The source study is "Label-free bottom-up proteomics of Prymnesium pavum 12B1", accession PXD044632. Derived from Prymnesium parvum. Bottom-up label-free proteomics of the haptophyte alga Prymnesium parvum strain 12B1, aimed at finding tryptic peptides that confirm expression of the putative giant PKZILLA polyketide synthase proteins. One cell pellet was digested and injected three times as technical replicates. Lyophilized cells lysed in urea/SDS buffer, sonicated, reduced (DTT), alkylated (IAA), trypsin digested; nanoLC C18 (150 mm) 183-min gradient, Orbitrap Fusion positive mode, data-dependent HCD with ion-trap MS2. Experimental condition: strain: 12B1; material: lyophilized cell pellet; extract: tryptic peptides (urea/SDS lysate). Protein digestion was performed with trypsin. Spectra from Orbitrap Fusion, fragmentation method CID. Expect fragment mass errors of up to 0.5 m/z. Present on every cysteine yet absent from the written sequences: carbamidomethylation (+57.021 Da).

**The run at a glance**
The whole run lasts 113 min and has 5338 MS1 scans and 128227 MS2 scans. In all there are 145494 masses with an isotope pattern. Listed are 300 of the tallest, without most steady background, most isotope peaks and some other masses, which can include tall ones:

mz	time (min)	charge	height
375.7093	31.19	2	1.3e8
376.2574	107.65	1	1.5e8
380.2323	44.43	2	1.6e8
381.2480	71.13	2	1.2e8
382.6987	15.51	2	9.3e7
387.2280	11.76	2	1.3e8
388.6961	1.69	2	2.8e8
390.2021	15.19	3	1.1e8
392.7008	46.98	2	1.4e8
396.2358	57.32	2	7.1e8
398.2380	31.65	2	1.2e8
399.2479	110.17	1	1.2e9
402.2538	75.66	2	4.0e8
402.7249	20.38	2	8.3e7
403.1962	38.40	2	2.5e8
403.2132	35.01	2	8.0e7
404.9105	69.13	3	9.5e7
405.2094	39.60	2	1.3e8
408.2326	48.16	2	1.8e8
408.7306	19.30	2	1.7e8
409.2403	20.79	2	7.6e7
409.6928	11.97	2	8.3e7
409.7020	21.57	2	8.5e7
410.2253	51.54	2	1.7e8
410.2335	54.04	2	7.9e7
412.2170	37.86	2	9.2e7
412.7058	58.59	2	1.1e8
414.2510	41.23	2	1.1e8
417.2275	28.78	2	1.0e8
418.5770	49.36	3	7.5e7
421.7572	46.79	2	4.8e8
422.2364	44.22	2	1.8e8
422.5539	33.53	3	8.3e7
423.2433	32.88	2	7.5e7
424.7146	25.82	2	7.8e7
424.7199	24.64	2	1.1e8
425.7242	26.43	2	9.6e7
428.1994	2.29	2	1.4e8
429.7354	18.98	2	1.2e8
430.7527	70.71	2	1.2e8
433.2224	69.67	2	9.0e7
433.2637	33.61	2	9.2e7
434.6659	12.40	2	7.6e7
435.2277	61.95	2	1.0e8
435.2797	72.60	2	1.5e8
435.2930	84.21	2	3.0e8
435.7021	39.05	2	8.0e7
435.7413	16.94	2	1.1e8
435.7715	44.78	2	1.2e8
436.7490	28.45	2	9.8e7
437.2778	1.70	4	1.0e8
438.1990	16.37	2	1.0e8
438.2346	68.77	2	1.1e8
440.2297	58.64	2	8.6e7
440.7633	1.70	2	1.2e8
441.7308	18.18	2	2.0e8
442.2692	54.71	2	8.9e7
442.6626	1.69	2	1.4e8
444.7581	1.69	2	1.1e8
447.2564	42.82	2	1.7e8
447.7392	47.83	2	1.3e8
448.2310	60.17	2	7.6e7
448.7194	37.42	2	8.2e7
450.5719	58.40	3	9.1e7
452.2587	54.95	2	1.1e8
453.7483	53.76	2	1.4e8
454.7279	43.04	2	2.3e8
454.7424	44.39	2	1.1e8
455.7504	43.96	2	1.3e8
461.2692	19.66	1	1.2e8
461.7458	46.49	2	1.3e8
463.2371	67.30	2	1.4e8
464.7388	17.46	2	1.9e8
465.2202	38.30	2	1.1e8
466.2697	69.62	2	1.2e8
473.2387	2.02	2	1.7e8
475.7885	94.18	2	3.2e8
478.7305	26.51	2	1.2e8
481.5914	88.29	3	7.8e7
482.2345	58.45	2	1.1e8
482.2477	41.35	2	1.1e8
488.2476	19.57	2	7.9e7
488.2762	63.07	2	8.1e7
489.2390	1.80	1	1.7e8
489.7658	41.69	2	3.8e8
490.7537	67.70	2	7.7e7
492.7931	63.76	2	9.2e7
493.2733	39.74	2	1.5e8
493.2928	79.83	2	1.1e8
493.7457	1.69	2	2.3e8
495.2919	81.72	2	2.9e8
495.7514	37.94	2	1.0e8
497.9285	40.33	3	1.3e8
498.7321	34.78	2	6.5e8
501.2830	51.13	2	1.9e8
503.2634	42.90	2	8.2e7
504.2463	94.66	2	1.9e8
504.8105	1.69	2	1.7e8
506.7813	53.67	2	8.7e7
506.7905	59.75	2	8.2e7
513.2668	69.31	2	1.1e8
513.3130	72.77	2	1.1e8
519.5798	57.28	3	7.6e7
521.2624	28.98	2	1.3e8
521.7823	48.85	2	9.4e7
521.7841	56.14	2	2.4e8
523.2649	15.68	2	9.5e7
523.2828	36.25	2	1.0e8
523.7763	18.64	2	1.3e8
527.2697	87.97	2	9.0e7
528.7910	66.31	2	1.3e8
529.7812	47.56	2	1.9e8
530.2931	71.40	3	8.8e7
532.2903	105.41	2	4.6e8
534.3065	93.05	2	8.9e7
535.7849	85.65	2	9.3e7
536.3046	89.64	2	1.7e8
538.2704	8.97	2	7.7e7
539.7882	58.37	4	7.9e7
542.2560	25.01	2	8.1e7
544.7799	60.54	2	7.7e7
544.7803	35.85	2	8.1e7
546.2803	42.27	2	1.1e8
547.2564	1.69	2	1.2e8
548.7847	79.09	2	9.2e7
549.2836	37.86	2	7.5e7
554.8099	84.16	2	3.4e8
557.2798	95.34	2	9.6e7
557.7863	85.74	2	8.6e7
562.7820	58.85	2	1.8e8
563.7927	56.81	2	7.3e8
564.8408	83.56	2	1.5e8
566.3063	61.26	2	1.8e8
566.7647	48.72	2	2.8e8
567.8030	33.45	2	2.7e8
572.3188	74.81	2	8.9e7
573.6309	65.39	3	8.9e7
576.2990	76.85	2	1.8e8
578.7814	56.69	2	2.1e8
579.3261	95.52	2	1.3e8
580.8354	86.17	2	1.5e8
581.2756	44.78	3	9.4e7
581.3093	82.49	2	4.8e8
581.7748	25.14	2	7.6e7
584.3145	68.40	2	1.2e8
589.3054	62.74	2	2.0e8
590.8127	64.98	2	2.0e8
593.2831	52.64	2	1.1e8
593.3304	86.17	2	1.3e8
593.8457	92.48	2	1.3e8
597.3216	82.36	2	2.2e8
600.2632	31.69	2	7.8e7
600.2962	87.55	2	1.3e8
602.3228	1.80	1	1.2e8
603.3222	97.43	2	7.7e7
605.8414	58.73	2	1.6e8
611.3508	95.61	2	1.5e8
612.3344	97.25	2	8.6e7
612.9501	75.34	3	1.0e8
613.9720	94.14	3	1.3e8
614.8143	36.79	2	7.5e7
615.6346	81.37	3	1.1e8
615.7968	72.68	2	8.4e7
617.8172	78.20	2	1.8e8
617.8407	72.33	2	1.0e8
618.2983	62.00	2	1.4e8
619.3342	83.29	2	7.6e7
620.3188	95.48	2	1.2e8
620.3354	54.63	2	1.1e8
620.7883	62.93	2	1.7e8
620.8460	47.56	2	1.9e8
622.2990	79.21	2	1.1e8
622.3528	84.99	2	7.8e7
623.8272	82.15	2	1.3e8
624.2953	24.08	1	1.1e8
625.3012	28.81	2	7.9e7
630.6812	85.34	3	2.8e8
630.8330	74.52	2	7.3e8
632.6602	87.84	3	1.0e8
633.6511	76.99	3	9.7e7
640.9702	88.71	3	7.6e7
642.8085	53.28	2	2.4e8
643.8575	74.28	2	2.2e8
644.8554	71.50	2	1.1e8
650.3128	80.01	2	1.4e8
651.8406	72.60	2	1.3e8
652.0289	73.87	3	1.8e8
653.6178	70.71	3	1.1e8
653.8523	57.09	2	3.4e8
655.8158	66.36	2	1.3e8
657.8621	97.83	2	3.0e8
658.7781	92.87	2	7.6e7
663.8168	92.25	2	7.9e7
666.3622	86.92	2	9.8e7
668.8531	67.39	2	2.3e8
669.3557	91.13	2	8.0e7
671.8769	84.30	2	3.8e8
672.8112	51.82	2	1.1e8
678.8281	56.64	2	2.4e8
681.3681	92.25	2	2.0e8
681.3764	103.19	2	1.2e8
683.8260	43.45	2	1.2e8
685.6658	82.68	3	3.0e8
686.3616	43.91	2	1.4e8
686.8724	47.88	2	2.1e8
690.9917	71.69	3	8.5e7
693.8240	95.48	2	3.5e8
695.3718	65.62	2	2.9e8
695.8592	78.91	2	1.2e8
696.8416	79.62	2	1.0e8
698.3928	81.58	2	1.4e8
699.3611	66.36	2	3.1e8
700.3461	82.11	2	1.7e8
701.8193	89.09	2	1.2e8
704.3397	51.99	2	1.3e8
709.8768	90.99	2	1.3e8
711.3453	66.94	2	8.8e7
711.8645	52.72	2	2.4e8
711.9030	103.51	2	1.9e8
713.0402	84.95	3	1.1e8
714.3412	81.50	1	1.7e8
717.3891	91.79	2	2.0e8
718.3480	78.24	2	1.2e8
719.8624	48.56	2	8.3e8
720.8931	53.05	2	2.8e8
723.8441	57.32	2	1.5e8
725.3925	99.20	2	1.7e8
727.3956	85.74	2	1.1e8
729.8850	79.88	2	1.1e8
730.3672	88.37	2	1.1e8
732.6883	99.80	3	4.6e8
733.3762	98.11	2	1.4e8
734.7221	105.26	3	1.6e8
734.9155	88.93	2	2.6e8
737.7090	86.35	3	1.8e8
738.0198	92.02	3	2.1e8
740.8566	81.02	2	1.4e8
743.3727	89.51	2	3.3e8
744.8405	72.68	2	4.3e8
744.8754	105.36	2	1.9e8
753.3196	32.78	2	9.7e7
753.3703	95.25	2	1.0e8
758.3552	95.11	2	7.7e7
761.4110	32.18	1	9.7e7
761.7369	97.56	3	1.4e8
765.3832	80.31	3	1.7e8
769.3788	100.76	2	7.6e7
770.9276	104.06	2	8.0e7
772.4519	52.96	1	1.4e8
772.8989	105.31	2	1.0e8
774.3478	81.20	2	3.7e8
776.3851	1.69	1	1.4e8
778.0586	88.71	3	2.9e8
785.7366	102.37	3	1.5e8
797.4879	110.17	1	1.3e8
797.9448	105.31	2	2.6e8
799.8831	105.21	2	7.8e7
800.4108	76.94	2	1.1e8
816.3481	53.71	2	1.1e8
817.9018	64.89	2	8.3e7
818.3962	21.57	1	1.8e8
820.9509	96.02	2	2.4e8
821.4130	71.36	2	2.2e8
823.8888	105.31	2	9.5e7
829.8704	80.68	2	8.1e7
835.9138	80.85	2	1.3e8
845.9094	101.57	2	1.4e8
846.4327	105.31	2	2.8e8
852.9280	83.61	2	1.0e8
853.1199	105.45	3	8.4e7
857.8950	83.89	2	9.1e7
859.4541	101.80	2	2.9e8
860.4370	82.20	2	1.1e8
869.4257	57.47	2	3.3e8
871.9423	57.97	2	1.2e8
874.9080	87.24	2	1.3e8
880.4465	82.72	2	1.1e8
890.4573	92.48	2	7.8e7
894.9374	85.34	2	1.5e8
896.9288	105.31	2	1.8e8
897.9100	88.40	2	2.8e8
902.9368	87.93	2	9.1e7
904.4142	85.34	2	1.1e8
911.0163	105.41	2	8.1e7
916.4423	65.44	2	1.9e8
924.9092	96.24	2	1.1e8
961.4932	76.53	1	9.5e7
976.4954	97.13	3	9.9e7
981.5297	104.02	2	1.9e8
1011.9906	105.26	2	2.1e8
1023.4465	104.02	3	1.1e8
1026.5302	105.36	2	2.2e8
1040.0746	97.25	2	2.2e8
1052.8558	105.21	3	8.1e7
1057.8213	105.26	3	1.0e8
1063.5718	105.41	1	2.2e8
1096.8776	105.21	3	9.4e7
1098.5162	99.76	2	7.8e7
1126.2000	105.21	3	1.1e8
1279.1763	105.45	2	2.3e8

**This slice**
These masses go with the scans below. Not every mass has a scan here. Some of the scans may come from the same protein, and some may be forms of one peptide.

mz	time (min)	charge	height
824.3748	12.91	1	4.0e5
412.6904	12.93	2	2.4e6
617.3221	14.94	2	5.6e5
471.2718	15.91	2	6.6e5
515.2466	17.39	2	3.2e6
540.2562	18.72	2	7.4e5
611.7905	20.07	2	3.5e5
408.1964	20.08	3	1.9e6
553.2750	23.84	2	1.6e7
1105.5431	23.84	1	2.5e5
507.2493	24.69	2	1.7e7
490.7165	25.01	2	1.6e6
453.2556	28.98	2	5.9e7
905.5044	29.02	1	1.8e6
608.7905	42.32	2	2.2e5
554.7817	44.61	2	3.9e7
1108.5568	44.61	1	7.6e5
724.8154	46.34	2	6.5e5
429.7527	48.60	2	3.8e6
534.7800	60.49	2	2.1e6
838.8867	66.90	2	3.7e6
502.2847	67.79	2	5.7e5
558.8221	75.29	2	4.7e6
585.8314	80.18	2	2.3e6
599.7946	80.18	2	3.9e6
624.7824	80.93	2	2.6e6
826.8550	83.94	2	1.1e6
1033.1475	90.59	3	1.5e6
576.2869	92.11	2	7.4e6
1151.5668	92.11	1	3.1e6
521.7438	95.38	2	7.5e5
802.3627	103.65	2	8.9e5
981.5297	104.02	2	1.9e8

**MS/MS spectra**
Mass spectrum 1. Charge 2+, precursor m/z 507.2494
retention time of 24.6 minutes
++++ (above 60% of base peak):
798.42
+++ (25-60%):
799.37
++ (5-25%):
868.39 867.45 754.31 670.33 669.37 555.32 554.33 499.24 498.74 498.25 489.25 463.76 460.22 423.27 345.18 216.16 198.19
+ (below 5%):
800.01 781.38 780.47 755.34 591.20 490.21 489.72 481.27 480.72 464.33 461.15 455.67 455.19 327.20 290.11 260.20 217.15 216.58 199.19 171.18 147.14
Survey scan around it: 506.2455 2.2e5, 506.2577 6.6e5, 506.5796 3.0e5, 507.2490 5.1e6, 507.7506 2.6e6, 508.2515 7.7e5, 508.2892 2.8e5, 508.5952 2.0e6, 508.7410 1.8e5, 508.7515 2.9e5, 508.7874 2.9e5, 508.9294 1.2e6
Assignment: SKEDMYLK, near certain, 99%
Protein: Photosystem II 12 kDa extrinsic protein (AB1Y20_023184, A0AB34JD60)
Assignments: y1 (147.14), b2-H2O (198.19), b2 (216.16), y2 (260.20), b3-H2O (327.20), b3 (345.18), y3 (423.27), b4 (460.22), b4 isotope (461.15), y7^2 (463.76), parent-H2O^2 (498.25), y4 (554.33), y4 isotope (555.32), b5 (591.20), y5 (669.37), y5 isotope (670.33), b6 (754.31), b6 isotope (755.34), y6-H2O (780.47), y6 (798.42), y6 isotope (799.37), b7 (867.45), b7 isotope (868.39)

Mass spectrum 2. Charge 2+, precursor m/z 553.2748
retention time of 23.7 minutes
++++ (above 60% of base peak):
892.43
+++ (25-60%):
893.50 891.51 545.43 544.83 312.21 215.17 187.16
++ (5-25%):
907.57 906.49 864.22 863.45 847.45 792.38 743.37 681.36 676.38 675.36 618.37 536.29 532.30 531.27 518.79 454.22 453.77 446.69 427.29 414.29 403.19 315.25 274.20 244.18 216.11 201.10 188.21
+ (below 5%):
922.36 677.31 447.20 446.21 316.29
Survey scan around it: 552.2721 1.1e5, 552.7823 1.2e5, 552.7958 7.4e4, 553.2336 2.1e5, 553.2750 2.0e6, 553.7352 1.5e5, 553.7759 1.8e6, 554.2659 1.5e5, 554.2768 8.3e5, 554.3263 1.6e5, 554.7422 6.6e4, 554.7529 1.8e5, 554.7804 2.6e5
Assignment: TISEGSGAEVR, near certain, 99%
Protein: peptidylprolyl isomerase (AB1Y20_010399, A0AB34IRU9)
Assignments: a2 (187.16), b2 (215.17), b4-NH3 (414.29), y9^2 (446.69), y5 (531.27), y6 (618.37), y7 (675.36), y9 (891.51)

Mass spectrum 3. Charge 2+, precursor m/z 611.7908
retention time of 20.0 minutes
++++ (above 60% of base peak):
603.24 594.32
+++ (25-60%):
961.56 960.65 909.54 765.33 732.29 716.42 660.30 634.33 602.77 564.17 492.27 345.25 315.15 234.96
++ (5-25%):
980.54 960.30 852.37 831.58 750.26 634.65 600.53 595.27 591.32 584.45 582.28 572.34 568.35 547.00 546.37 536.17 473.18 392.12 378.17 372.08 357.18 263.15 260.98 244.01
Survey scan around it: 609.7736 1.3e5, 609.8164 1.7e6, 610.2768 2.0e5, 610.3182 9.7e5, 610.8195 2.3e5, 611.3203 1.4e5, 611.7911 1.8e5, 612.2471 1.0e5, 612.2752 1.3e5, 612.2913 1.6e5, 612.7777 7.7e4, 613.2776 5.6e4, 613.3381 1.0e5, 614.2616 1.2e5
Assignment: MMEDGSVKPTK, near certain, 99%
Protein: Endoplasmic reticulum resident protein 29 (AB1Y20_015816, A0AB34JZJ9)
Assignments: a2 (234.96), b2 (263.15), y3 (345.25), b3 (392.12), y4 (473.18), a5 (536.17), y10^2 (546.37), b5 (564.17), y5 (572.34), parent-H2O^2 (603.24), y7 (716.42), b7-H2O (732.29), b7 (750.26), y8 (831.58), y9 (960.65), y9 isotope (961.56)

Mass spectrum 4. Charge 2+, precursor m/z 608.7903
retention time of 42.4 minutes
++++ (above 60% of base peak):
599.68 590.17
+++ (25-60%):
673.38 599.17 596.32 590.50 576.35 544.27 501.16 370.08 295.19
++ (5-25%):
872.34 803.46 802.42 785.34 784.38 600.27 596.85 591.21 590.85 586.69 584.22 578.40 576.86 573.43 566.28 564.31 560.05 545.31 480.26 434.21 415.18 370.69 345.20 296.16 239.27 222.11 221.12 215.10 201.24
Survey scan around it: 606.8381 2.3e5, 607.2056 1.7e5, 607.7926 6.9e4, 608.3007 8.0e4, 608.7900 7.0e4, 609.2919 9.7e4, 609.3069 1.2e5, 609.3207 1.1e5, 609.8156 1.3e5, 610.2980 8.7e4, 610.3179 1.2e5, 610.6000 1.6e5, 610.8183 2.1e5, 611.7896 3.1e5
Assignment: VDEAEGAAEIGR, very likely, 90%
Protein: Xaa-Pro aminopeptidase (AB1Y20_007857, A0AB34IUY1)
Assignments: b2 (215.10), y3 (345.20), b4 (415.18), b5 (544.27), y5 (545.31), parent-H2O^2 (599.68), y7 (673.38), y8-H2O (784.38), y8 (802.42), y8 isotope (803.46), b9 (872.34)

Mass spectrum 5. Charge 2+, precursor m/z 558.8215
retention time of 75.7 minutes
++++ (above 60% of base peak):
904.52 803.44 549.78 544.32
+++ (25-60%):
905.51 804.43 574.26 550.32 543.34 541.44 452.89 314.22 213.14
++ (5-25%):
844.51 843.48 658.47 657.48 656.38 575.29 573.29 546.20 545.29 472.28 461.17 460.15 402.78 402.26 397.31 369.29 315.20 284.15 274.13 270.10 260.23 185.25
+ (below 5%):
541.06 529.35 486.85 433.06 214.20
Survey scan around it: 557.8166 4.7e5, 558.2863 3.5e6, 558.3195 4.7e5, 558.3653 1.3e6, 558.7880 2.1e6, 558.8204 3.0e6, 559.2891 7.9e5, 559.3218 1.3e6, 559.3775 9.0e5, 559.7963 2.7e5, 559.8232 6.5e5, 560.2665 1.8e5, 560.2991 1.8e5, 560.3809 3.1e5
Assignment: VITPQLNFGK, toss-up, 60%
Protein: Heterokaryon incompatibility domain-containing protein (AB1Y20_019678, A0AB34JV61), if the peptide is right
Assignments: a2 (185.25), b2 (213.14), b3 (314.22), y7^2 (402.26), y8^2 (452.89), parent-H2O^2 (549.78), y7 (803.44), y7 isotope (804.43), y8 (904.52), y8 isotope (905.51)

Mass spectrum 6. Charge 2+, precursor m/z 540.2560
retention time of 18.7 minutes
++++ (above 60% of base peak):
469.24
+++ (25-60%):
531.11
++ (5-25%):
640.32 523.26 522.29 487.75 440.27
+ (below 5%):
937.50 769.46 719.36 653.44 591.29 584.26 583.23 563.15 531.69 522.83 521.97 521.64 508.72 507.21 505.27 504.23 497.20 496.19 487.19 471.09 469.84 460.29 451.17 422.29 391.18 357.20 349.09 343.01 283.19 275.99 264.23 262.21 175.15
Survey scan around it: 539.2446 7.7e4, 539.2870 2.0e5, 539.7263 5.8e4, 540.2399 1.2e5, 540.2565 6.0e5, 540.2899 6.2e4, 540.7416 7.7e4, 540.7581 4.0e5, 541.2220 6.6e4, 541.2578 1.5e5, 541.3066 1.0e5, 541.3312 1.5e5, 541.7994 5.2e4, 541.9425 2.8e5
Assignment: AAPAEGSGYTR, near certain, 99%
Protein: Uncharacterized protein (AB1Y20_008241, A0AB34IW10)
Assignments: y1 (175.15), b5 (440.27), y9-H2O^2 (460.29), y9^2 (469.24), y4 (496.19), b6 (497.20), parent-H2O^2 (531.11), y5 (583.23), b7 (584.26), y6 (640.32), y7 (769.46), y9 (937.50)

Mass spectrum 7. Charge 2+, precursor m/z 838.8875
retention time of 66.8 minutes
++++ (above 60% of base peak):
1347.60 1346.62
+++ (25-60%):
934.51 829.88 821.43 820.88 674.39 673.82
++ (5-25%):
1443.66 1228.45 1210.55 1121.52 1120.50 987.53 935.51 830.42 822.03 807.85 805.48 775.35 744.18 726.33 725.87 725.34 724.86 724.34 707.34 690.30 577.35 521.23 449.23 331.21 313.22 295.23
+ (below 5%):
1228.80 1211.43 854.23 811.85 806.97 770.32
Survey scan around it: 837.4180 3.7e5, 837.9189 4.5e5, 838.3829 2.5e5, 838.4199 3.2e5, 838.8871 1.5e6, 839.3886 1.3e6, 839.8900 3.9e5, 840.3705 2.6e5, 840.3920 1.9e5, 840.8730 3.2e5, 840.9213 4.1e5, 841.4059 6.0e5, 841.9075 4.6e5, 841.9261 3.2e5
Assignment: AGTTPEWEDLQSQSK, near certain, 99%
Protein: Heterokaryon incompatibility domain-containing protein (AB1Y20_019678, A0AB34JV61)
Assignments: b4-H2O (313.22), b4 (331.21), y4 (449.23), y5 (577.35), y11^2 (673.82), y6 (690.30), y12^2 (724.34), y13^2 (775.35), y7 (805.48), parent-H2O^2 (829.88), y8 (934.51), y8 isotope (935.51), b9 (987.53), y9 (1120.50), b11-H2O (1210.55), b11-H2O isotope (1211.43), b11 (1228.45), y11 (1346.62), y11 isotope (1347.60), b13 (1443.66)

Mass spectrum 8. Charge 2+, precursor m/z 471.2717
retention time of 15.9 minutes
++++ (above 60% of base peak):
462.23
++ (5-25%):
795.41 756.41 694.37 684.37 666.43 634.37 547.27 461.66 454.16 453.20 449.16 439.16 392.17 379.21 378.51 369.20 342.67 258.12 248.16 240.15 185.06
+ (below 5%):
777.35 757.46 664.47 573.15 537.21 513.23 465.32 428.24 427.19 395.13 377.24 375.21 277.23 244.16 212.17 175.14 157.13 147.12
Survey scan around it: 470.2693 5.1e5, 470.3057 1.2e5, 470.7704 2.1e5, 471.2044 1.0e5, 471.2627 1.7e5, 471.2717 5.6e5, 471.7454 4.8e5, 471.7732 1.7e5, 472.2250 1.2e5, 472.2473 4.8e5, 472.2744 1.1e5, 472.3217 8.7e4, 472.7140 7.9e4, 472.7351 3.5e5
Assignment: GTVHSLVTK, near certain, 99%
Protein: RNA helicase (AB1Y20_012165, A0AB34INR8)
Assignments: y1 (147.12), b3-H2O (240.15), y2 (248.16), b3 (258.12), y6^2 (342.67), b4-H2O (377.24), y7^2 (392.17), b4 (395.13), parent-H2O^2 (462.23), y5 (547.27), y6-H2O or a7 (666.43), y6 (684.37), b7 (694.37), b8-H2O (777.35), b8 (795.41)

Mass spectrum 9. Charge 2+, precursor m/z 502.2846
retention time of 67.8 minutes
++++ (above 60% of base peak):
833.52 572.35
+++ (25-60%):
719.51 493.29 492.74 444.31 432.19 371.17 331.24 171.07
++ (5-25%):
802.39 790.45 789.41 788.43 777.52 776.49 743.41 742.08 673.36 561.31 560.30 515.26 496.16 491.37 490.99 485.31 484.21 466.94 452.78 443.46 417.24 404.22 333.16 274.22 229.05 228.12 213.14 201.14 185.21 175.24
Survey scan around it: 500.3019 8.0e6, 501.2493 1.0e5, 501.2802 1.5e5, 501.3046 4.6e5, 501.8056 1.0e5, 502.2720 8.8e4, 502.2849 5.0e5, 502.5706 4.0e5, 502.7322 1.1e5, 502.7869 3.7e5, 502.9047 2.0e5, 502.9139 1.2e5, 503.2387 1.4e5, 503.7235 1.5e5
Assignment: VAGGFGALGVR, near certain, 99%
Protein: RNA helicase (AB1Y20_012165, A0AB34INR8)
Assignments: b2 (171.07), y1 (175.24), b3 (228.12), y2 (274.22), y3 (331.24), a5 (404.22), y9^2 (417.24), b5 (432.19), y4 (444.31), y10^2 (452.78), parent-H2O^2 (493.29), y5 (515.26), b7 (560.30), y6 (572.35), b8 (673.36), y7 (719.51), y8 (776.49), y9 (833.52)

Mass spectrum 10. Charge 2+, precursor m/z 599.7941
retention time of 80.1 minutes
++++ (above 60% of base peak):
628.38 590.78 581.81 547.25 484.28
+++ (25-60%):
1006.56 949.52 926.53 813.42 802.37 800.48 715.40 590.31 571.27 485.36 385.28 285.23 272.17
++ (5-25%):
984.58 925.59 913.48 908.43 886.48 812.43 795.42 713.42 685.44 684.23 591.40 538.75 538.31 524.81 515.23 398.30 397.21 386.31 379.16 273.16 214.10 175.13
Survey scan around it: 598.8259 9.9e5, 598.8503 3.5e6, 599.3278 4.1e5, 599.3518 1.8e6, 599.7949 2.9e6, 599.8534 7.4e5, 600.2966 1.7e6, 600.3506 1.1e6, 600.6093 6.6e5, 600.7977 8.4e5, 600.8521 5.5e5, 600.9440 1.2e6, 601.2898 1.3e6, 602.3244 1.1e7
Assignment: RLNMLSSFGSS, near certain, 99%
Protein: Endoplasmic reticulum resident protein 29 (AB1Y20_015816, A0AB34JZJ9)
Assignments: y2-H2O (175.13), y4-H2O (379.16), y4 (397.21), y5 (484.28), b4 (515.23), b10^2 (547.25), y6 (571.27), parent-H2O^2 (590.78), b5 (628.38), y7 (684.23), b6 (715.40), b7 (802.37), b8 (949.52), b9 (1006.56)

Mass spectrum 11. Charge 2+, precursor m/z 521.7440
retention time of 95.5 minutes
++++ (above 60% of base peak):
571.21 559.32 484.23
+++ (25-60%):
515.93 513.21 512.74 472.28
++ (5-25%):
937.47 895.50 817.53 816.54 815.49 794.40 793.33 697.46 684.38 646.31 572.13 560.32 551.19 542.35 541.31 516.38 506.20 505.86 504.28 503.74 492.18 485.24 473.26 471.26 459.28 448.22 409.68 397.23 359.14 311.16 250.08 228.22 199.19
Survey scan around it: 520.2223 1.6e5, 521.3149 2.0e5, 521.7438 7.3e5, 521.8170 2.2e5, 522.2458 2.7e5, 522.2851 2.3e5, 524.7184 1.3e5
Against scan 10, this peptide measures about 156.10 Da lighter. Recurring here: scan 10's y4, y5, y6 and y7. Shifted by that mass: scan 10's b4 to 359.14 (b3 here), b5 to 472.28 (b4 here), b6 to 559.32 (b5 here), b7 to 646.31 (b6 here), b8 to 793.33 (b7 here).
Assignment: LNMLSSFGSS, near certain, 99%
Protein: Endoplasmic reticulum resident protein 29 (AB1Y20_015816, A0AB34JZJ9)
Assignments: b2 (228.22), y3 (250.08), b3 (359.14), y4 (397.23), b4 (472.28), b4 isotope (473.26), y5 (484.23), y5 isotope (485.24), parent-H2O^2 (512.74), b5-H2O (541.31), b5 (559.32), b5 isotope (560.32), y6 (571.21), y6 isotope (572.13), b6 (646.31), y7 (684.38), b7 (793.33), y8 (815.49), b9 (937.47)

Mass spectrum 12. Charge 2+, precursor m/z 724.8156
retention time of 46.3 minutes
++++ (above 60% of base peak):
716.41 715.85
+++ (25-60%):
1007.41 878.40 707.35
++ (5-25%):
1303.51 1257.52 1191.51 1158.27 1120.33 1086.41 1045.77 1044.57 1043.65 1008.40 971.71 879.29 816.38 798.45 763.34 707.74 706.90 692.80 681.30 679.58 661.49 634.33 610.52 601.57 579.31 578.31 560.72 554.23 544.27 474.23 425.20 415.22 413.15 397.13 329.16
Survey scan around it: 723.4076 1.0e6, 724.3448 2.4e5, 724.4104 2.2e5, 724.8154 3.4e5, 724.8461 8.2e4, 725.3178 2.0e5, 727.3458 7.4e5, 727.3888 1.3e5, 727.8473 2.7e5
Assignment: QEALEDECEAVR, near certain, 99%
Protein: Macro domain-containing protein (AB1Y20_009635, A0AB34K4S1)
Assignments: b3 (329.16), b4-NH3 (425.20), y4 (474.23), b5-NH3 (554.23), y9^2 (560.72), y5 (634.33), parent-H2O^2 (715.85), y6 (763.34), y7 (878.40), y7 isotope (879.29), y8 (1007.41), y8 isotope (1008.40), b9-H2O (1086.41), b10-NH3 (1158.27), y10 (1191.51), b11-NH3 (1257.52), y11-NH3 (1303.51)

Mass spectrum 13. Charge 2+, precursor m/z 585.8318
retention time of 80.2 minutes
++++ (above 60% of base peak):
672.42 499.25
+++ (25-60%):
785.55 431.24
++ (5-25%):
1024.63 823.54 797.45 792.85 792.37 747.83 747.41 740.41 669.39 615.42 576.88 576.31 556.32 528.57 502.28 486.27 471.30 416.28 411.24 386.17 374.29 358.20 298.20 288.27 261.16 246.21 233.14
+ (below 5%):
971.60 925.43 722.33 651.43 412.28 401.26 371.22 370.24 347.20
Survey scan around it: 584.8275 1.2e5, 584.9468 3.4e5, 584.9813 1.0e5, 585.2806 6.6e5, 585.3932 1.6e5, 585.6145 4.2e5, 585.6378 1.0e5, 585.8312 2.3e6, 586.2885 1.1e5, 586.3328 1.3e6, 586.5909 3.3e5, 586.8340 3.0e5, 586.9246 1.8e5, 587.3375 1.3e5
Assignment: AGAWIGLAGQVK, near certain, 99%
Protein: Endoplasmic reticulum resident protein 29 (AB1Y20_015816, A0AB34JZJ9)
Assignments: y2 (246.21), a4 (358.20), y3 (374.29), b4 (386.17), y4 (431.24), a5 (471.30), y9^2 (486.27), b5 (499.25), y5 (502.28), b6 (556.32), parent-H2O^2 (576.88), y6 (615.42), b7-H2O (651.43), b7 (669.39), y7 (672.42), b8-H2O (722.33), b8 (740.41), y8 (785.55), b9 (797.45), b10 (925.43), y9 (971.60), b11 (1024.63)

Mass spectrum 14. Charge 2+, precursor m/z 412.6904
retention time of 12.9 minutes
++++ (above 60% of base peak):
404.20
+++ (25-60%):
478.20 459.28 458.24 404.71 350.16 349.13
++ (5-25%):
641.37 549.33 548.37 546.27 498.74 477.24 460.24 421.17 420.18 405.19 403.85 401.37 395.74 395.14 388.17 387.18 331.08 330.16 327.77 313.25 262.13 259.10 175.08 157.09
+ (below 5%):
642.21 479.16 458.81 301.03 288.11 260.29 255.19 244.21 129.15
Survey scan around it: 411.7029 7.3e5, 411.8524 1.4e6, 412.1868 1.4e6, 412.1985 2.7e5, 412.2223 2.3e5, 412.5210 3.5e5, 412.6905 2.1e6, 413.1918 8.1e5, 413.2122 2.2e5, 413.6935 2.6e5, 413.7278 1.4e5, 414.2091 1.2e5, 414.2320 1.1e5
Assignment: EFAGASDK, near certain, 99%
Protein: Endoplasmic reticulum resident protein 29 (AB1Y20_015816, A0AB34JZJ9)
Assignments: y1-H2O (129.15), y2-H2O (244.21), b2-H2O (259.10), y2 (262.13), b3-H2O (330.16), y3 (349.13), b4-H2O (387.18), parent-H2O^2 (403.85), b4 (405.19), y4 (420.18), b5-H2O (458.24), y5 (477.24), y6 (548.37)

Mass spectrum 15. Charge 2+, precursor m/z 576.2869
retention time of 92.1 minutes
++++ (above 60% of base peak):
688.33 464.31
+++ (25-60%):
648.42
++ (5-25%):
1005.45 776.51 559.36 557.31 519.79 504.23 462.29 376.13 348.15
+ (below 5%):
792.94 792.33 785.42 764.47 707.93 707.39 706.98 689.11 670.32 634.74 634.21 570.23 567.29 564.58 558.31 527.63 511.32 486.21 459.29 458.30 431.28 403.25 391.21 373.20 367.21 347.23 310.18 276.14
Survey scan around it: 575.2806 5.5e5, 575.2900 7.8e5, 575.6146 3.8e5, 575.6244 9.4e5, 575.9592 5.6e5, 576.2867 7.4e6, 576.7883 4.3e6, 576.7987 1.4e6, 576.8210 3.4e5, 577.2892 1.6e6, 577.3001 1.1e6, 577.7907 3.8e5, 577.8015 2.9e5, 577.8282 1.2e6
Assignment: (+42.01)-ADFQALPGYK, near certain, 99%
Protein: peptidylprolyl isomerase (AB1Y20_010399, A0AB34IRU9)
Assignments: y2 (310.18), a3 (348.15), y3 (367.21), b3 (376.13), y8^2 (462.29), y4 (464.31), b4-H2O (486.21), b4 (504.23), y9^2 (519.79), b5-H2O (557.31), y5-H2O (559.36), parent-H2O^2 (567.29), y6 (648.42), b6-H2O (670.32), b6 (688.33), y7 (776.51), b7 (785.42), b9 (1005.45)

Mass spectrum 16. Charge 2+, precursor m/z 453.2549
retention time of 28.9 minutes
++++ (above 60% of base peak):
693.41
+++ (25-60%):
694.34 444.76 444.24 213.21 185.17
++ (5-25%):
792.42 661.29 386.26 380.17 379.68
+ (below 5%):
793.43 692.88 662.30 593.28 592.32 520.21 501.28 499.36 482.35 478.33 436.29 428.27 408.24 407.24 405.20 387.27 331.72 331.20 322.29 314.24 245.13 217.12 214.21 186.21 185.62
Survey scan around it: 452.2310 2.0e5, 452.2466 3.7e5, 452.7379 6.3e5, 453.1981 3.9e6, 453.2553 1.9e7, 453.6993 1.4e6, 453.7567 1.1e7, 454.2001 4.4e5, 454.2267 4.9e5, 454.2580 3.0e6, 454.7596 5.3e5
Assignment: IVTNAPYK, near certain, 99%
Protein: Photosystem II 12 kDa extrinsic protein (AB1Y20_023184, A0AB34JD60)
Assignments: a2 (185.17), b2 (213.21), b3 (314.24), y3 (407.24), y3 isotope (408.24), b4 (428.27), parent-H2O^2 (444.24), y4 (478.33), b5 (499.36), y5 (592.32), y6 (693.41), y6 isotope (694.34), y7 (792.42), y7 isotope (793.43)

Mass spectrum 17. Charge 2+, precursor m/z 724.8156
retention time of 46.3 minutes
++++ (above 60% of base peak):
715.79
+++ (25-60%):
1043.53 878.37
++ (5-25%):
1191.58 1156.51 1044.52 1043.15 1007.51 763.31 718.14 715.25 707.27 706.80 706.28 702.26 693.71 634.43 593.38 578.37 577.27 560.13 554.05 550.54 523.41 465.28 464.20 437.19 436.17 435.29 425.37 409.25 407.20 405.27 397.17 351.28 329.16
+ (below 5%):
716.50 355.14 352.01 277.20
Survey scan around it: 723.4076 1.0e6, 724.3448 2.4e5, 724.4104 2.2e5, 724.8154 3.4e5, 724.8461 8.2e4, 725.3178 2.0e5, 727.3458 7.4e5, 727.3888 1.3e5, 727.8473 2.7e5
Same precursor as scan 12 and at about the same time. Shared peaks include that scan's b3, y5, y6, y7, y8 and y10.
Assignment: QEALEDECEAVR, near certain, 99%
Protein: Macro domain-containing protein (AB1Y20_009635, A0AB34K4S1)
Assignments: b3 (329.16), b4-NH3 (425.37), y5 (634.43), parent-H2O^2 (715.79), y6 (763.31), y7 (878.37), y8 (1007.51), y10 (1191.58)

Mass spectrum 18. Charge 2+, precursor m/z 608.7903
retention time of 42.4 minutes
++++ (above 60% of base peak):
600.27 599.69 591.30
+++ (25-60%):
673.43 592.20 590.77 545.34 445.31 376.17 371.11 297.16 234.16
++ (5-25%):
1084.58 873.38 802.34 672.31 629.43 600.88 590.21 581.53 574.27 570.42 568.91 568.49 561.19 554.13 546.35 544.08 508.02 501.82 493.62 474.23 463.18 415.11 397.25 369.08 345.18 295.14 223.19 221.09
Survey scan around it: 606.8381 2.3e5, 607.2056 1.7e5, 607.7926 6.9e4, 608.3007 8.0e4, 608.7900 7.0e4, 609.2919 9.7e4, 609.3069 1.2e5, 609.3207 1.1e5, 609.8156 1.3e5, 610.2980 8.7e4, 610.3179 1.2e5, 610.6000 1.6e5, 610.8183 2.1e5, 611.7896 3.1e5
Same precursor as scan 4 and at about the same time. The peaks in common include scan 4's b4, b5, y3, y5, y7 and y8.
Assignment: VDEAEGAAEIGR, near certain, 99%
Protein: Xaa-Pro aminopeptidase (AB1Y20_007857, A0AB34IUY1)
Assignments: y3 (345.18), b4-H2O (397.25), b4 (415.11), y4 (474.23), y10^2 (501.82), b5 (544.08), y5 (545.34), y5 isotope (546.35), parent-H2O^2 (600.27), b7 (672.31), y7 (673.43), y8 (802.34), y9 (873.38)

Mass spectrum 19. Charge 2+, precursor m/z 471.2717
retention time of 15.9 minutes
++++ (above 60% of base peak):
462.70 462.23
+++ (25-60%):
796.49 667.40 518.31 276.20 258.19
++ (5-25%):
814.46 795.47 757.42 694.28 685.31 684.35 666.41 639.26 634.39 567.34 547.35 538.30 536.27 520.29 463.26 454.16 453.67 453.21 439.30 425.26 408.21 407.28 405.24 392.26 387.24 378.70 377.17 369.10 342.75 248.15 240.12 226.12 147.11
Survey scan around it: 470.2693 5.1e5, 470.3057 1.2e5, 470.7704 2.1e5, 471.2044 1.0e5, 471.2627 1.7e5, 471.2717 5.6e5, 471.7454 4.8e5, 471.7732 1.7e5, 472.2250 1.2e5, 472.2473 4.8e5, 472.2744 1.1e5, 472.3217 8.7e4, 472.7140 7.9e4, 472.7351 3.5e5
Same precursor as scan 8 and at about the same time. Shared peaks include that scan's b7, b8, y1, y2, y5, y6, y6^2 and y7^2.
Assignment: GTVHSLVTK, near certain, 98%
Protein: RNA helicase (AB1Y20_012165, A0AB34INR8)
Assignments: y1 (147.11), b3-H2O (240.12), y2 (248.15), b3 (258.19), y6^2 (342.75), b4-H2O (377.17), y7^2 (392.26), parent-H2O^2 (462.70), y5 (547.35), a6 (567.34), y6-H2O or a7 (666.41), y6-NH3 (667.40), y6 (684.35), b7 (694.28), b8 (795.47)

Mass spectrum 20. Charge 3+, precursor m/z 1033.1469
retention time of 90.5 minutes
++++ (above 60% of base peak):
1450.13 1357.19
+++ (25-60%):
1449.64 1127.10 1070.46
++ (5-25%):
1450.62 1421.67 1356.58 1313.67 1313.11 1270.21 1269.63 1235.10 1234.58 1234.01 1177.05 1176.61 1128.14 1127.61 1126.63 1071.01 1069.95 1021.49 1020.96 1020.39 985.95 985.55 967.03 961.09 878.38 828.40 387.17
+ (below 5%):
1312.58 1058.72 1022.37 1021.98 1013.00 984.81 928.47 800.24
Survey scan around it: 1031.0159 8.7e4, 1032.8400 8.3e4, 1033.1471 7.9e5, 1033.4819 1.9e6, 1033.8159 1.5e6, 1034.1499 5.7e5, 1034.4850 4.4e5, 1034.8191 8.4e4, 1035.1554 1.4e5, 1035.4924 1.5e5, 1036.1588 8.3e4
Assignment: TVGESSADVLVADVGVSEYGDKDNSDLAER, very likely, 90%
Protein: Endoplasmic reticulum resident protein 29 (AB1Y20_015816, A0AB34JZJ9)
Assignments: b4 (387.17), b9-H2O (828.40), y16^2 (878.38), y18^2 (984.81), y19^2 (1020.96), b11 (1058.72), y20^2 (1070.46), y21^2 (1126.63), y23^2 (1234.01), y25^2 (1313.11), y26^2 (1356.58), y28^2 (1449.64)

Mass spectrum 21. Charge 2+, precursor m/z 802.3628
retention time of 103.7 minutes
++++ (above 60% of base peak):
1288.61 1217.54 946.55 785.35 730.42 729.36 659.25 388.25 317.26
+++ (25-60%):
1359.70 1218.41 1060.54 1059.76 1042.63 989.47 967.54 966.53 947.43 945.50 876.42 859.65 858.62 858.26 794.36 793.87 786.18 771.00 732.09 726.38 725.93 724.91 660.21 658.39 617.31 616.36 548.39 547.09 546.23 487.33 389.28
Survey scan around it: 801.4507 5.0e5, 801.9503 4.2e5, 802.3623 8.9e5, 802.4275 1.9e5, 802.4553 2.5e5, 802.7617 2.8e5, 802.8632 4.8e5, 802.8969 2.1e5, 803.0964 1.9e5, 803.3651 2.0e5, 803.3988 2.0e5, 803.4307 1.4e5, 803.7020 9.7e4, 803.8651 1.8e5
Assignment: RSGEGGEEEGALDAAR, very likely, 90%
Protein: monoamine oxidase (AB1Y20_002971, A0AB34JA36)
Assignments: y3 (317.26), b5 (487.33), y6 (616.36), y10-H2O or b11-NH3 (1042.63), y10 (1060.54)

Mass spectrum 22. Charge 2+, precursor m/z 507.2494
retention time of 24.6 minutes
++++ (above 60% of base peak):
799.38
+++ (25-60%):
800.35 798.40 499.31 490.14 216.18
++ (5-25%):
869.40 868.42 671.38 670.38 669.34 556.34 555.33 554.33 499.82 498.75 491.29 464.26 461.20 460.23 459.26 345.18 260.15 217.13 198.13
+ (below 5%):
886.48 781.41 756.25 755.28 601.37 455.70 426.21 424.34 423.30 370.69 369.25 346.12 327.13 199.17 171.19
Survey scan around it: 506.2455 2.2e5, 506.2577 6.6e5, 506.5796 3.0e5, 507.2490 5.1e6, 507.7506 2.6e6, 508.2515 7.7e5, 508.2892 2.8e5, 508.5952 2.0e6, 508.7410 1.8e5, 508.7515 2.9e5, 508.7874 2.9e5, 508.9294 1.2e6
Same precursor as scan 1 and at about the same time. The peaks in common include scan 1's b2, b3, b4, y2, y3, y4, y5 and y6.
Assignment: SKEDMYLK, near certain, 99%
Protein: Photosystem II 12 kDa extrinsic protein (AB1Y20_023184, A0AB34JD60)
Assignments: b2-H2O (198.13), b2 (216.18), y2 (260.15), b3-H2O (327.13), b3 (345.18), y3 (423.30), b4 (460.23), y4 (554.33), y5 (669.34), y6-NH3 (781.41), y6 (798.40)

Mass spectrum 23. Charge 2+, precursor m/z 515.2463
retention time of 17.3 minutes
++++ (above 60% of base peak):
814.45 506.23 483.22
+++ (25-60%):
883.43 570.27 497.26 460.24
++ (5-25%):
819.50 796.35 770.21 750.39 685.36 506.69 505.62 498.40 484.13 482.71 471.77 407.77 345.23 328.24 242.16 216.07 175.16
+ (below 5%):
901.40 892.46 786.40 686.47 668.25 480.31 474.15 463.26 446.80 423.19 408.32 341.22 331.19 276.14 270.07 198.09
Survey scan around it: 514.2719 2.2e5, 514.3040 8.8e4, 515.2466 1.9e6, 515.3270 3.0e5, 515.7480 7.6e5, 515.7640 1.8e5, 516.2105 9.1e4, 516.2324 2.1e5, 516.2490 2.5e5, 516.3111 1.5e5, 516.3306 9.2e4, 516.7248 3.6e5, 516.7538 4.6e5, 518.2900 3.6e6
Against scan 1, the neutral mass is about 15.99 Da heavier. Recurring here: scan 1's b2, b3, b4 and y3. Shifted by that mass: scan 1's b6 to 770.21, b7 to 883.43, y4 to 570.27, y5 to 685.36, y6 to 814.45.
Assignment: SKEDM(+15.99)YLK, near certain, 99%
Protein: Photosystem II 12 kDa extrinsic protein (AB1Y20_023184, A0AB34JD60)
Assignments: b2-H2O (198.09), b2 (216.07), y2-H2O (242.16), b3-NH3 (328.24), b3 (345.23), y6^2 (407.77), y3 (423.19), b4 (460.24), y7^2 (471.77), parent-H2O^2 (506.23), y4 (570.27), y5-NH3 (668.25), y5 (685.36), y5 isotope (686.47), b6 (770.21), y6-H2O (796.35), y6 (814.45), b7 (883.43)

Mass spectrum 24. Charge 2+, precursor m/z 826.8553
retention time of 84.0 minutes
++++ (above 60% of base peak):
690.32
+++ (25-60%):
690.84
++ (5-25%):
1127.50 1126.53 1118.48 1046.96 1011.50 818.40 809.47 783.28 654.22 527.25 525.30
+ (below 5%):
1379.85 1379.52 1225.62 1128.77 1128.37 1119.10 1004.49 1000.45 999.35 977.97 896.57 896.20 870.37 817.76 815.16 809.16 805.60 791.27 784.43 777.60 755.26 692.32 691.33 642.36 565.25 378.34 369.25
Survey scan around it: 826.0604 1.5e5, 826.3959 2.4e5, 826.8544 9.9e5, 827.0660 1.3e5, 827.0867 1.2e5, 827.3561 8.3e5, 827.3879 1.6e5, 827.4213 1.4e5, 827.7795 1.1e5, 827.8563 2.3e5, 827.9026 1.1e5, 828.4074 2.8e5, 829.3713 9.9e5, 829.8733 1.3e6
Assignment: SGEPGVDDLEEFCAK, near certain, 99%
Protein: Xaa-Pro aminopeptidase (AB1Y20_007857, A0AB34IUY1)
Assignments: y3 (378.34), y4 (525.30), b6 (527.25), b7 (642.36), y5 (654.22), y12^2 (690.32), y6 (783.28), b9 (870.37), y7 (896.57), b10 (999.35), b10 isotope (1000.45), y8 (1011.50), y9 (1126.53), y9 isotope (1127.50), y10 (1225.62), y12 (1379.52)

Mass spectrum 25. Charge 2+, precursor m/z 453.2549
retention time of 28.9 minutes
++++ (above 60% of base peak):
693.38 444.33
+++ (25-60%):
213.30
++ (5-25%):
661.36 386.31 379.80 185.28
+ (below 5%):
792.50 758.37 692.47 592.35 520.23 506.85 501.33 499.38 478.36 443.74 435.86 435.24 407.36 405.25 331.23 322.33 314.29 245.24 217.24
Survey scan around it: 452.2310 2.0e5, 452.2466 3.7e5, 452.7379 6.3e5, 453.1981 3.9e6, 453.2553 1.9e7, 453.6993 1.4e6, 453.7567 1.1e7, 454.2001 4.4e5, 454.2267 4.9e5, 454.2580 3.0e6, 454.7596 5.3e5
The same precursor as scan 16 and at about the same time. Recurring here: that scan's b2, b3, b5, y3, y5, y6 and y7.
Assignment: IVTNAPYK, near certain, 99%
Protein: Photosystem II 12 kDa extrinsic protein (AB1Y20_023184, A0AB34JD60)
Assignments: a2 (185.28), b2 (213.30), b3 (314.29), y3 (407.36), parent-H2O^2 (444.33), b5 (499.38), y5 (592.35), y6 (693.38), y7 (792.50)

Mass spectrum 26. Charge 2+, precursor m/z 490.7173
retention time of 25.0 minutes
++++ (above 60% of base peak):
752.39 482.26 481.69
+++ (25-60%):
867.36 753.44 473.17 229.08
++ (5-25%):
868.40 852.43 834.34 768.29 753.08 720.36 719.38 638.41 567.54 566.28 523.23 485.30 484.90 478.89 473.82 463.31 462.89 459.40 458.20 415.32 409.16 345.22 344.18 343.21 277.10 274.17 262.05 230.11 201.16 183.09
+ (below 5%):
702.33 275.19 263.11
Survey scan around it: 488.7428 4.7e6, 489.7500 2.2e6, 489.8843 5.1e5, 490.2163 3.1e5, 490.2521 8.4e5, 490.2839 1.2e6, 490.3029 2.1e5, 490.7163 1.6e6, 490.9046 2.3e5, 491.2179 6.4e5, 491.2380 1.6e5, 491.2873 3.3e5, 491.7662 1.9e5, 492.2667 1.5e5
Assignment: IDNDNFDK, near certain, 99%
Protein: Heterokaryon incompatibility domain-containing protein (AB1Y20_019678, A0AB34JV61)
Assignments: a2 (201.16), b2 (229.08), b3 (343.21), y3 (409.16), b4 (458.20), parent-H2O^2 (481.69), y4 (523.23), y5 (638.41), b6-NH3 (702.33), b6 (719.38), y6 (752.39), b7 (834.34), y7 (867.36), y7 isotope (868.40)

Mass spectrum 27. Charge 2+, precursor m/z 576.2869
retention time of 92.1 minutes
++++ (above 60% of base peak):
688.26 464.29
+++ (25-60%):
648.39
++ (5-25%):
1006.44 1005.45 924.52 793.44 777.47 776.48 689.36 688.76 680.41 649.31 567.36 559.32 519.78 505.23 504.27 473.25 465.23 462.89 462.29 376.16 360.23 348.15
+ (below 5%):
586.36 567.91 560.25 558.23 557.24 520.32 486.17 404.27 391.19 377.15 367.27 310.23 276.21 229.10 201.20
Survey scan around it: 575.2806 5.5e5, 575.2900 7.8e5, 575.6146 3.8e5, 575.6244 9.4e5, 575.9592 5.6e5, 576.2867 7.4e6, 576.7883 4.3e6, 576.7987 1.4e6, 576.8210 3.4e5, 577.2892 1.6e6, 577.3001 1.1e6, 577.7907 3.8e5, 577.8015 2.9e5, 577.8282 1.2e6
Same precursor as scan 15 and at about the same time. Shared peaks include that scan's b9, y2, y3, y4, y6, y7, y8^2 and y9^2.
Assignment: (+42.01)-ADFQALPGYK, near certain, 99%
Protein: peptidylprolyl isomerase (AB1Y20_010399, A0AB34IRU9)
Assignments: a2 (201.20), b2 (229.10), y2 (310.23), a3 (348.15), y3 (367.27), b3 (376.16), b3 isotope (377.15), y8^2 (462.29), y4 (464.29), y4 isotope (465.23), b4-H2O (486.17), b4 (504.27), b4 isotope (505.23), y9^2 (519.78), b5-H2O (557.24), y5-H2O (559.32), parent-H2O^2 (567.36), y6 (648.39), y6 isotope (649.31), b6 (688.26), y7 (776.48), y7 isotope (777.47), b9 (1005.45)

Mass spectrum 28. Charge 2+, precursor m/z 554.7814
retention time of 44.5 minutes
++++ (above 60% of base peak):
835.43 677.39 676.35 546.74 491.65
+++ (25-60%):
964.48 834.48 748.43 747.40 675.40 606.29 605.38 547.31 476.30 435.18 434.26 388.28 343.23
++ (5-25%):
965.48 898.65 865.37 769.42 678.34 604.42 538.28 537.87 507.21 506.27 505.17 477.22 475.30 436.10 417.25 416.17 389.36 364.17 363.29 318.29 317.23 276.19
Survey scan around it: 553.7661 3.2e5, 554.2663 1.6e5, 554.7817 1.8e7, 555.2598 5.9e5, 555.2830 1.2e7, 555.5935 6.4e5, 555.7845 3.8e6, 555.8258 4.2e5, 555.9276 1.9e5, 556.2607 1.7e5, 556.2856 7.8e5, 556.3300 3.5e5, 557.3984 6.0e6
Assignment: AGFSAAESAAVK, near certain, 99%
Protein: Photosystem II 12 kDa extrinsic protein (AB1Y20_023184, A0AB34JD60)
Assignments: b3 (276.19), y3 (317.23), b4 (363.29), y4 (388.28), b5-H2O (416.17), y9^2 (417.25), b5 (434.26), y5 (475.30), b6 (505.17), y6 (604.42), y7 (675.40)

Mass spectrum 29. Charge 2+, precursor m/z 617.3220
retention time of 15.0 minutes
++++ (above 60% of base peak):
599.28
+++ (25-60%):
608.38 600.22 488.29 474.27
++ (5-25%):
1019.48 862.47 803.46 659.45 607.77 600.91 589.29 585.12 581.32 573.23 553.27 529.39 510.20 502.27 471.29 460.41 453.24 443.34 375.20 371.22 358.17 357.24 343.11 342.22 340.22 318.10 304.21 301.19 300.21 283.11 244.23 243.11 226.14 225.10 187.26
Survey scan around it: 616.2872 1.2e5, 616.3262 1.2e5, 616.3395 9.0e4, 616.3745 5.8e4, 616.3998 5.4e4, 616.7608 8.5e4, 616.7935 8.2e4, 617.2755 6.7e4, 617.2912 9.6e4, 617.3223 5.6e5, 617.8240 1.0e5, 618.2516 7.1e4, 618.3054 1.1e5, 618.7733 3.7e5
Against scan 2, the neutral mass is about 128.09 Da heavier. Moved by the same mass: scan 2's y5 to 659.45 (y6 here), y7 to 803.46 (y8 here), y9 to 1019.48 (y10 here).
Assignment: TISEGSGAEVRK, toss-up, 60%
Protein: peptidylprolyl isomerase (AB1Y20_010399, A0AB34IRU9), if the peptide is right
Assignments: a2 (187.26), a5 (460.41), b5 (488.29), y10^2 (510.20), parent-H2O^2 (608.38), y6 (659.45), y8 (803.46), y10 (1019.48)

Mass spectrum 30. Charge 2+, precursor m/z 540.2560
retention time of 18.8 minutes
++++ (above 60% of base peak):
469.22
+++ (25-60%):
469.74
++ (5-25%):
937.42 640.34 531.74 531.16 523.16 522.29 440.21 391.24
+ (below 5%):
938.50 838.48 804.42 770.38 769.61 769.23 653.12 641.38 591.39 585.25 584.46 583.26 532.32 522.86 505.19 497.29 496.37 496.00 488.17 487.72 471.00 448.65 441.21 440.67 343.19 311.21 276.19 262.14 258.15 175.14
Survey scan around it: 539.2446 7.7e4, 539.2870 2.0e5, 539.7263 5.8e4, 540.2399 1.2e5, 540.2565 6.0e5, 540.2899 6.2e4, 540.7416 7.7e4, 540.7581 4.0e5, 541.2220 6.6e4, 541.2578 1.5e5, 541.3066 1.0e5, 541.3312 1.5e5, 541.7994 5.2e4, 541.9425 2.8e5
Same precursor as scan 6 and at about the same time. Recurring here: scan 6's b6, y1, y4, y5, y6, y7, y9 and y9^2.
Assignment: AAPAEGSGYTR, near certain, 99%
Protein: Uncharacterized protein (AB1Y20_008241, A0AB34IW10)
Assignments: y1 (175.14), y2 (276.19), b4 (311.21), b5 (440.21), y9^2 (469.22), y4 (496.37), b6 (497.29), parent-H2O^2 (531.16), y5 (583.26), y6 (640.34), y7 (769.23), b9 (804.42), y9 (937.42), y9 isotope (938.50)

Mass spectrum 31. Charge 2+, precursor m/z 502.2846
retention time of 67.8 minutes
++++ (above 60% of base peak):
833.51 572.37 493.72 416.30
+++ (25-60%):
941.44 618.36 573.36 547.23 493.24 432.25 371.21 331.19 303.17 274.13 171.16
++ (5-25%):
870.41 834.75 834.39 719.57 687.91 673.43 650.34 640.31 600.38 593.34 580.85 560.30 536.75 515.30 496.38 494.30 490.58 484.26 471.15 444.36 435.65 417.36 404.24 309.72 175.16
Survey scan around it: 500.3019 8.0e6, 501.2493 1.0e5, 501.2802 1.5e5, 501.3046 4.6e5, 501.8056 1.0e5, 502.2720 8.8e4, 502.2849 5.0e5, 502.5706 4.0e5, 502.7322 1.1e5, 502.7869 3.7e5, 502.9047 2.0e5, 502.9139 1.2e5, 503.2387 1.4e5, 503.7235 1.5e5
The same precursor as scan 9 and at about the same time. Recurring here: that scan's y1, y2, y3, y4, y5, y6, y7 and y9.
Assignment: VAGGFGALGVR, near certain, 99%
Protein: RNA helicase (AB1Y20_012165, A0AB34INR8)
Assignments: b2 (171.16), y1 (175.16), y2 (274.13), y3 (331.19), a5 (404.24), b5 (432.25), y4 (444.36), parent-H2O^2 (493.72), y5 (515.30), b7 (560.30), y6 (572.37), y6 isotope (573.36), b8 (673.43), y7 (719.57), y9 (833.51), y9 isotope (834.39)

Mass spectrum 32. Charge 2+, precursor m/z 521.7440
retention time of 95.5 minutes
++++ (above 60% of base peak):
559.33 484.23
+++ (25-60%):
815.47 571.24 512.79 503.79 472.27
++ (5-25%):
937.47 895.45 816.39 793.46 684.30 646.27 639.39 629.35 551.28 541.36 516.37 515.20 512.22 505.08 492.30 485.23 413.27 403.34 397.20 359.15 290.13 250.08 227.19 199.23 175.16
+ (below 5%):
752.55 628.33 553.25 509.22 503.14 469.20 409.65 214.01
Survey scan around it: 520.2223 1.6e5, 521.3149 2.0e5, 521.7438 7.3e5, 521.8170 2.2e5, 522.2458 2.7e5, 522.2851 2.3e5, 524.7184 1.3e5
Same precursor as scan 11 and at about the same time. Shared peaks include scan 11's b7, b9, y3, y4, y5, y6, y7 and y8.
Assignment: LNMLSSFGSS, near certain, 99%
Protein: Endoplasmic reticulum resident protein 29 (AB1Y20_015816, A0AB34JZJ9)
Assignments: y2-H2O (175.16), y3 (250.08), b3 (359.15), y4 (397.20), b4 (472.27), y5 (484.23), y5 isotope (485.23), parent-H2O^2 (512.79), b5-H2O (541.36), y6-H2O (553.25), b5 (559.33), y6 (571.24), b6-H2O (628.33), b6-NH3 (629.35), b6 (646.27), y7 (684.30), b7 (793.46), y8 (815.47), y8 isotope (816.39), b9 (937.47)

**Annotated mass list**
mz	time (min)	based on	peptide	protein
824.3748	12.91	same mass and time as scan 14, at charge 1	EFAGASDK	Endoplasmic reticulum resident protein 29 (A0AB34JZJ9)
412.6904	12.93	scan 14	EFAGASDK	Endoplasmic reticulum resident protein 29 (A0AB34JZJ9)
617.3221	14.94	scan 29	TISEGSGAEVRK (uncertain)	peptidylprolyl isomerase (A0AB34IRU9), if the peptide is right
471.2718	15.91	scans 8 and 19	GTVHSLVTK	RNA helicase (A0AB34INR8)
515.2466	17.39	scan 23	SKEDM(+15.99)YLK	Photosystem II 12 kDa extrinsic protein (A0AB34JD60)
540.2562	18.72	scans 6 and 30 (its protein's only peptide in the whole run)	AAPAEGSGYTR	Uncharacterized protein (A0AB34IW10) (rests on one peptide)
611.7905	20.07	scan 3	MMEDGSVKPTK	Endoplasmic reticulum resident protein 29 (A0AB34JZJ9)
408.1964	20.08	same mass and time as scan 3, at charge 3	MMEDGSVKPTK	Endoplasmic reticulum resident protein 29 (A0AB34JZJ9)
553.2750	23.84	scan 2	TISEGSGAEVR	peptidylprolyl isomerase (A0AB34IRU9)
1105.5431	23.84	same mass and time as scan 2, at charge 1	TISEGSGAEVR	peptidylprolyl isomerase (A0AB34IRU9)
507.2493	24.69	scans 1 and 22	SKEDMYLK	Photosystem II 12 kDa extrinsic protein (A0AB34JD60)
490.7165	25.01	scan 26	IDNDNFDK	Heterokaryon incompatibility domain-containing protein (A0AB34JV61)
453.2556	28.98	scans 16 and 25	IVTNAPYK	Photosystem II 12 kDa extrinsic protein (A0AB34JD60)
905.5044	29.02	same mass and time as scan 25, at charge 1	IVTNAPYK	Photosystem II 12 kDa extrinsic protein (A0AB34JD60)
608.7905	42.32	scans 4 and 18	VDEAEGAAEIGR	Xaa-Pro aminopeptidase (A0AB34IUY1)
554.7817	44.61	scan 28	AGFSAAESAAVK	Photosystem II 12 kDa extrinsic protein (A0AB34JD60)
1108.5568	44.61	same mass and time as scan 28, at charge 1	AGFSAAESAAVK	Photosystem II 12 kDa extrinsic protein (A0AB34JD60)
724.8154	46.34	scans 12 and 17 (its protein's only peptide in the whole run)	QEALEDECEAVR	Macro domain-containing protein (A0AB34K4S1) (rests on one peptide)
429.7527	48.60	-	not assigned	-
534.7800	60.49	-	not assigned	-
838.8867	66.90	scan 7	AGTTPEWEDLQSQSK	Heterokaryon incompatibility domain-containing protein (A0AB34JV61)
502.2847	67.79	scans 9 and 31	VAGGFGALGVR	RNA helicase (A0AB34INR8)
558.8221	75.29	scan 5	VITPQLNFGK (uncertain)	Heterokaryon incompatibility domain-containing protein (A0AB34JV61), if the peptide is right
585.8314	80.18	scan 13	AGAWIGLAGQVK	Endoplasmic reticulum resident protein 29 (A0AB34JZJ9)
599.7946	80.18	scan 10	RLNMLSSFGSS	Endoplasmic reticulum resident protein 29 (A0AB34JZJ9)
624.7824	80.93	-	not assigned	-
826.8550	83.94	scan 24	SGEPGVDDLEEFCAK	Xaa-Pro aminopeptidase (A0AB34IUY1)
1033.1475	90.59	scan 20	TVGESSADVLVADVGVSEYGDKDNSDLAER	Endoplasmic reticulum resident protein 29 (A0AB34JZJ9)
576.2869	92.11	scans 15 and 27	(+42.01)-ADFQALPGYK	peptidylprolyl isomerase (A0AB34IRU9)
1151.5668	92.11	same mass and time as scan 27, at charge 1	(+42.01)-ADFQALPGYK	peptidylprolyl isomerase (A0AB34IRU9)
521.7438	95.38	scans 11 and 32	LNMLSSFGSS	Endoplasmic reticulum resident protein 29 (A0AB34JZJ9)
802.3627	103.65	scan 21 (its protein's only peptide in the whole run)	RSGEGGEEEGALDAAR	monoamine oxidase (A0AB34JA36) (rests on one peptide)
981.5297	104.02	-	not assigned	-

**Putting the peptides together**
- Scans 1, 16, 22, 23, 25 and 28: 3 peptides of Photosystem II 12 kDa extrinsic protein (AB1Y20_023184, A0AB34JD60). These scans cover residues 98-125 of its 151 residues.
- Scans 2, 15 and 27: 2 peptides of peptidylprolyl isomerase (AB1Y20_010399, A0AB34IRU9). These scans cover residues 2-11 and 16-26 of its 119 residues. Scan 29 may belong here too.
- Scans 3, 10, 11, 13, 14, 20 and 32: 6 peptides of Endoplasmic reticulum resident protein 29 (AB1Y20_015816, A0AB34JZJ9). These scans cover residues 69-98, 142-153, 161-168, 217-227 and 234-244 of its 244 residues.
- Scans 4, 18 and 24: 2 peptides of Xaa-Pro aminopeptidase (AB1Y20_007857, A0AB34IUY1). These scans cover residues 165-179 and 461-472 of its 757 residues.
- Scans 7 and 26: 2 peptides of Heterokaryon incompatibility domain-containing protein (AB1Y20_019678, A0AB34JV61). These scans cover residues 17-31 and 114-121 of its 303 residues. Scan 5 may belong here too.
- Scans 8, 9, 19 and 31: 2 peptides of RNA helicase (AB1Y20_012165, A0AB34INR8). These scans cover residues 36-46 and 401-409 of its 480 residues.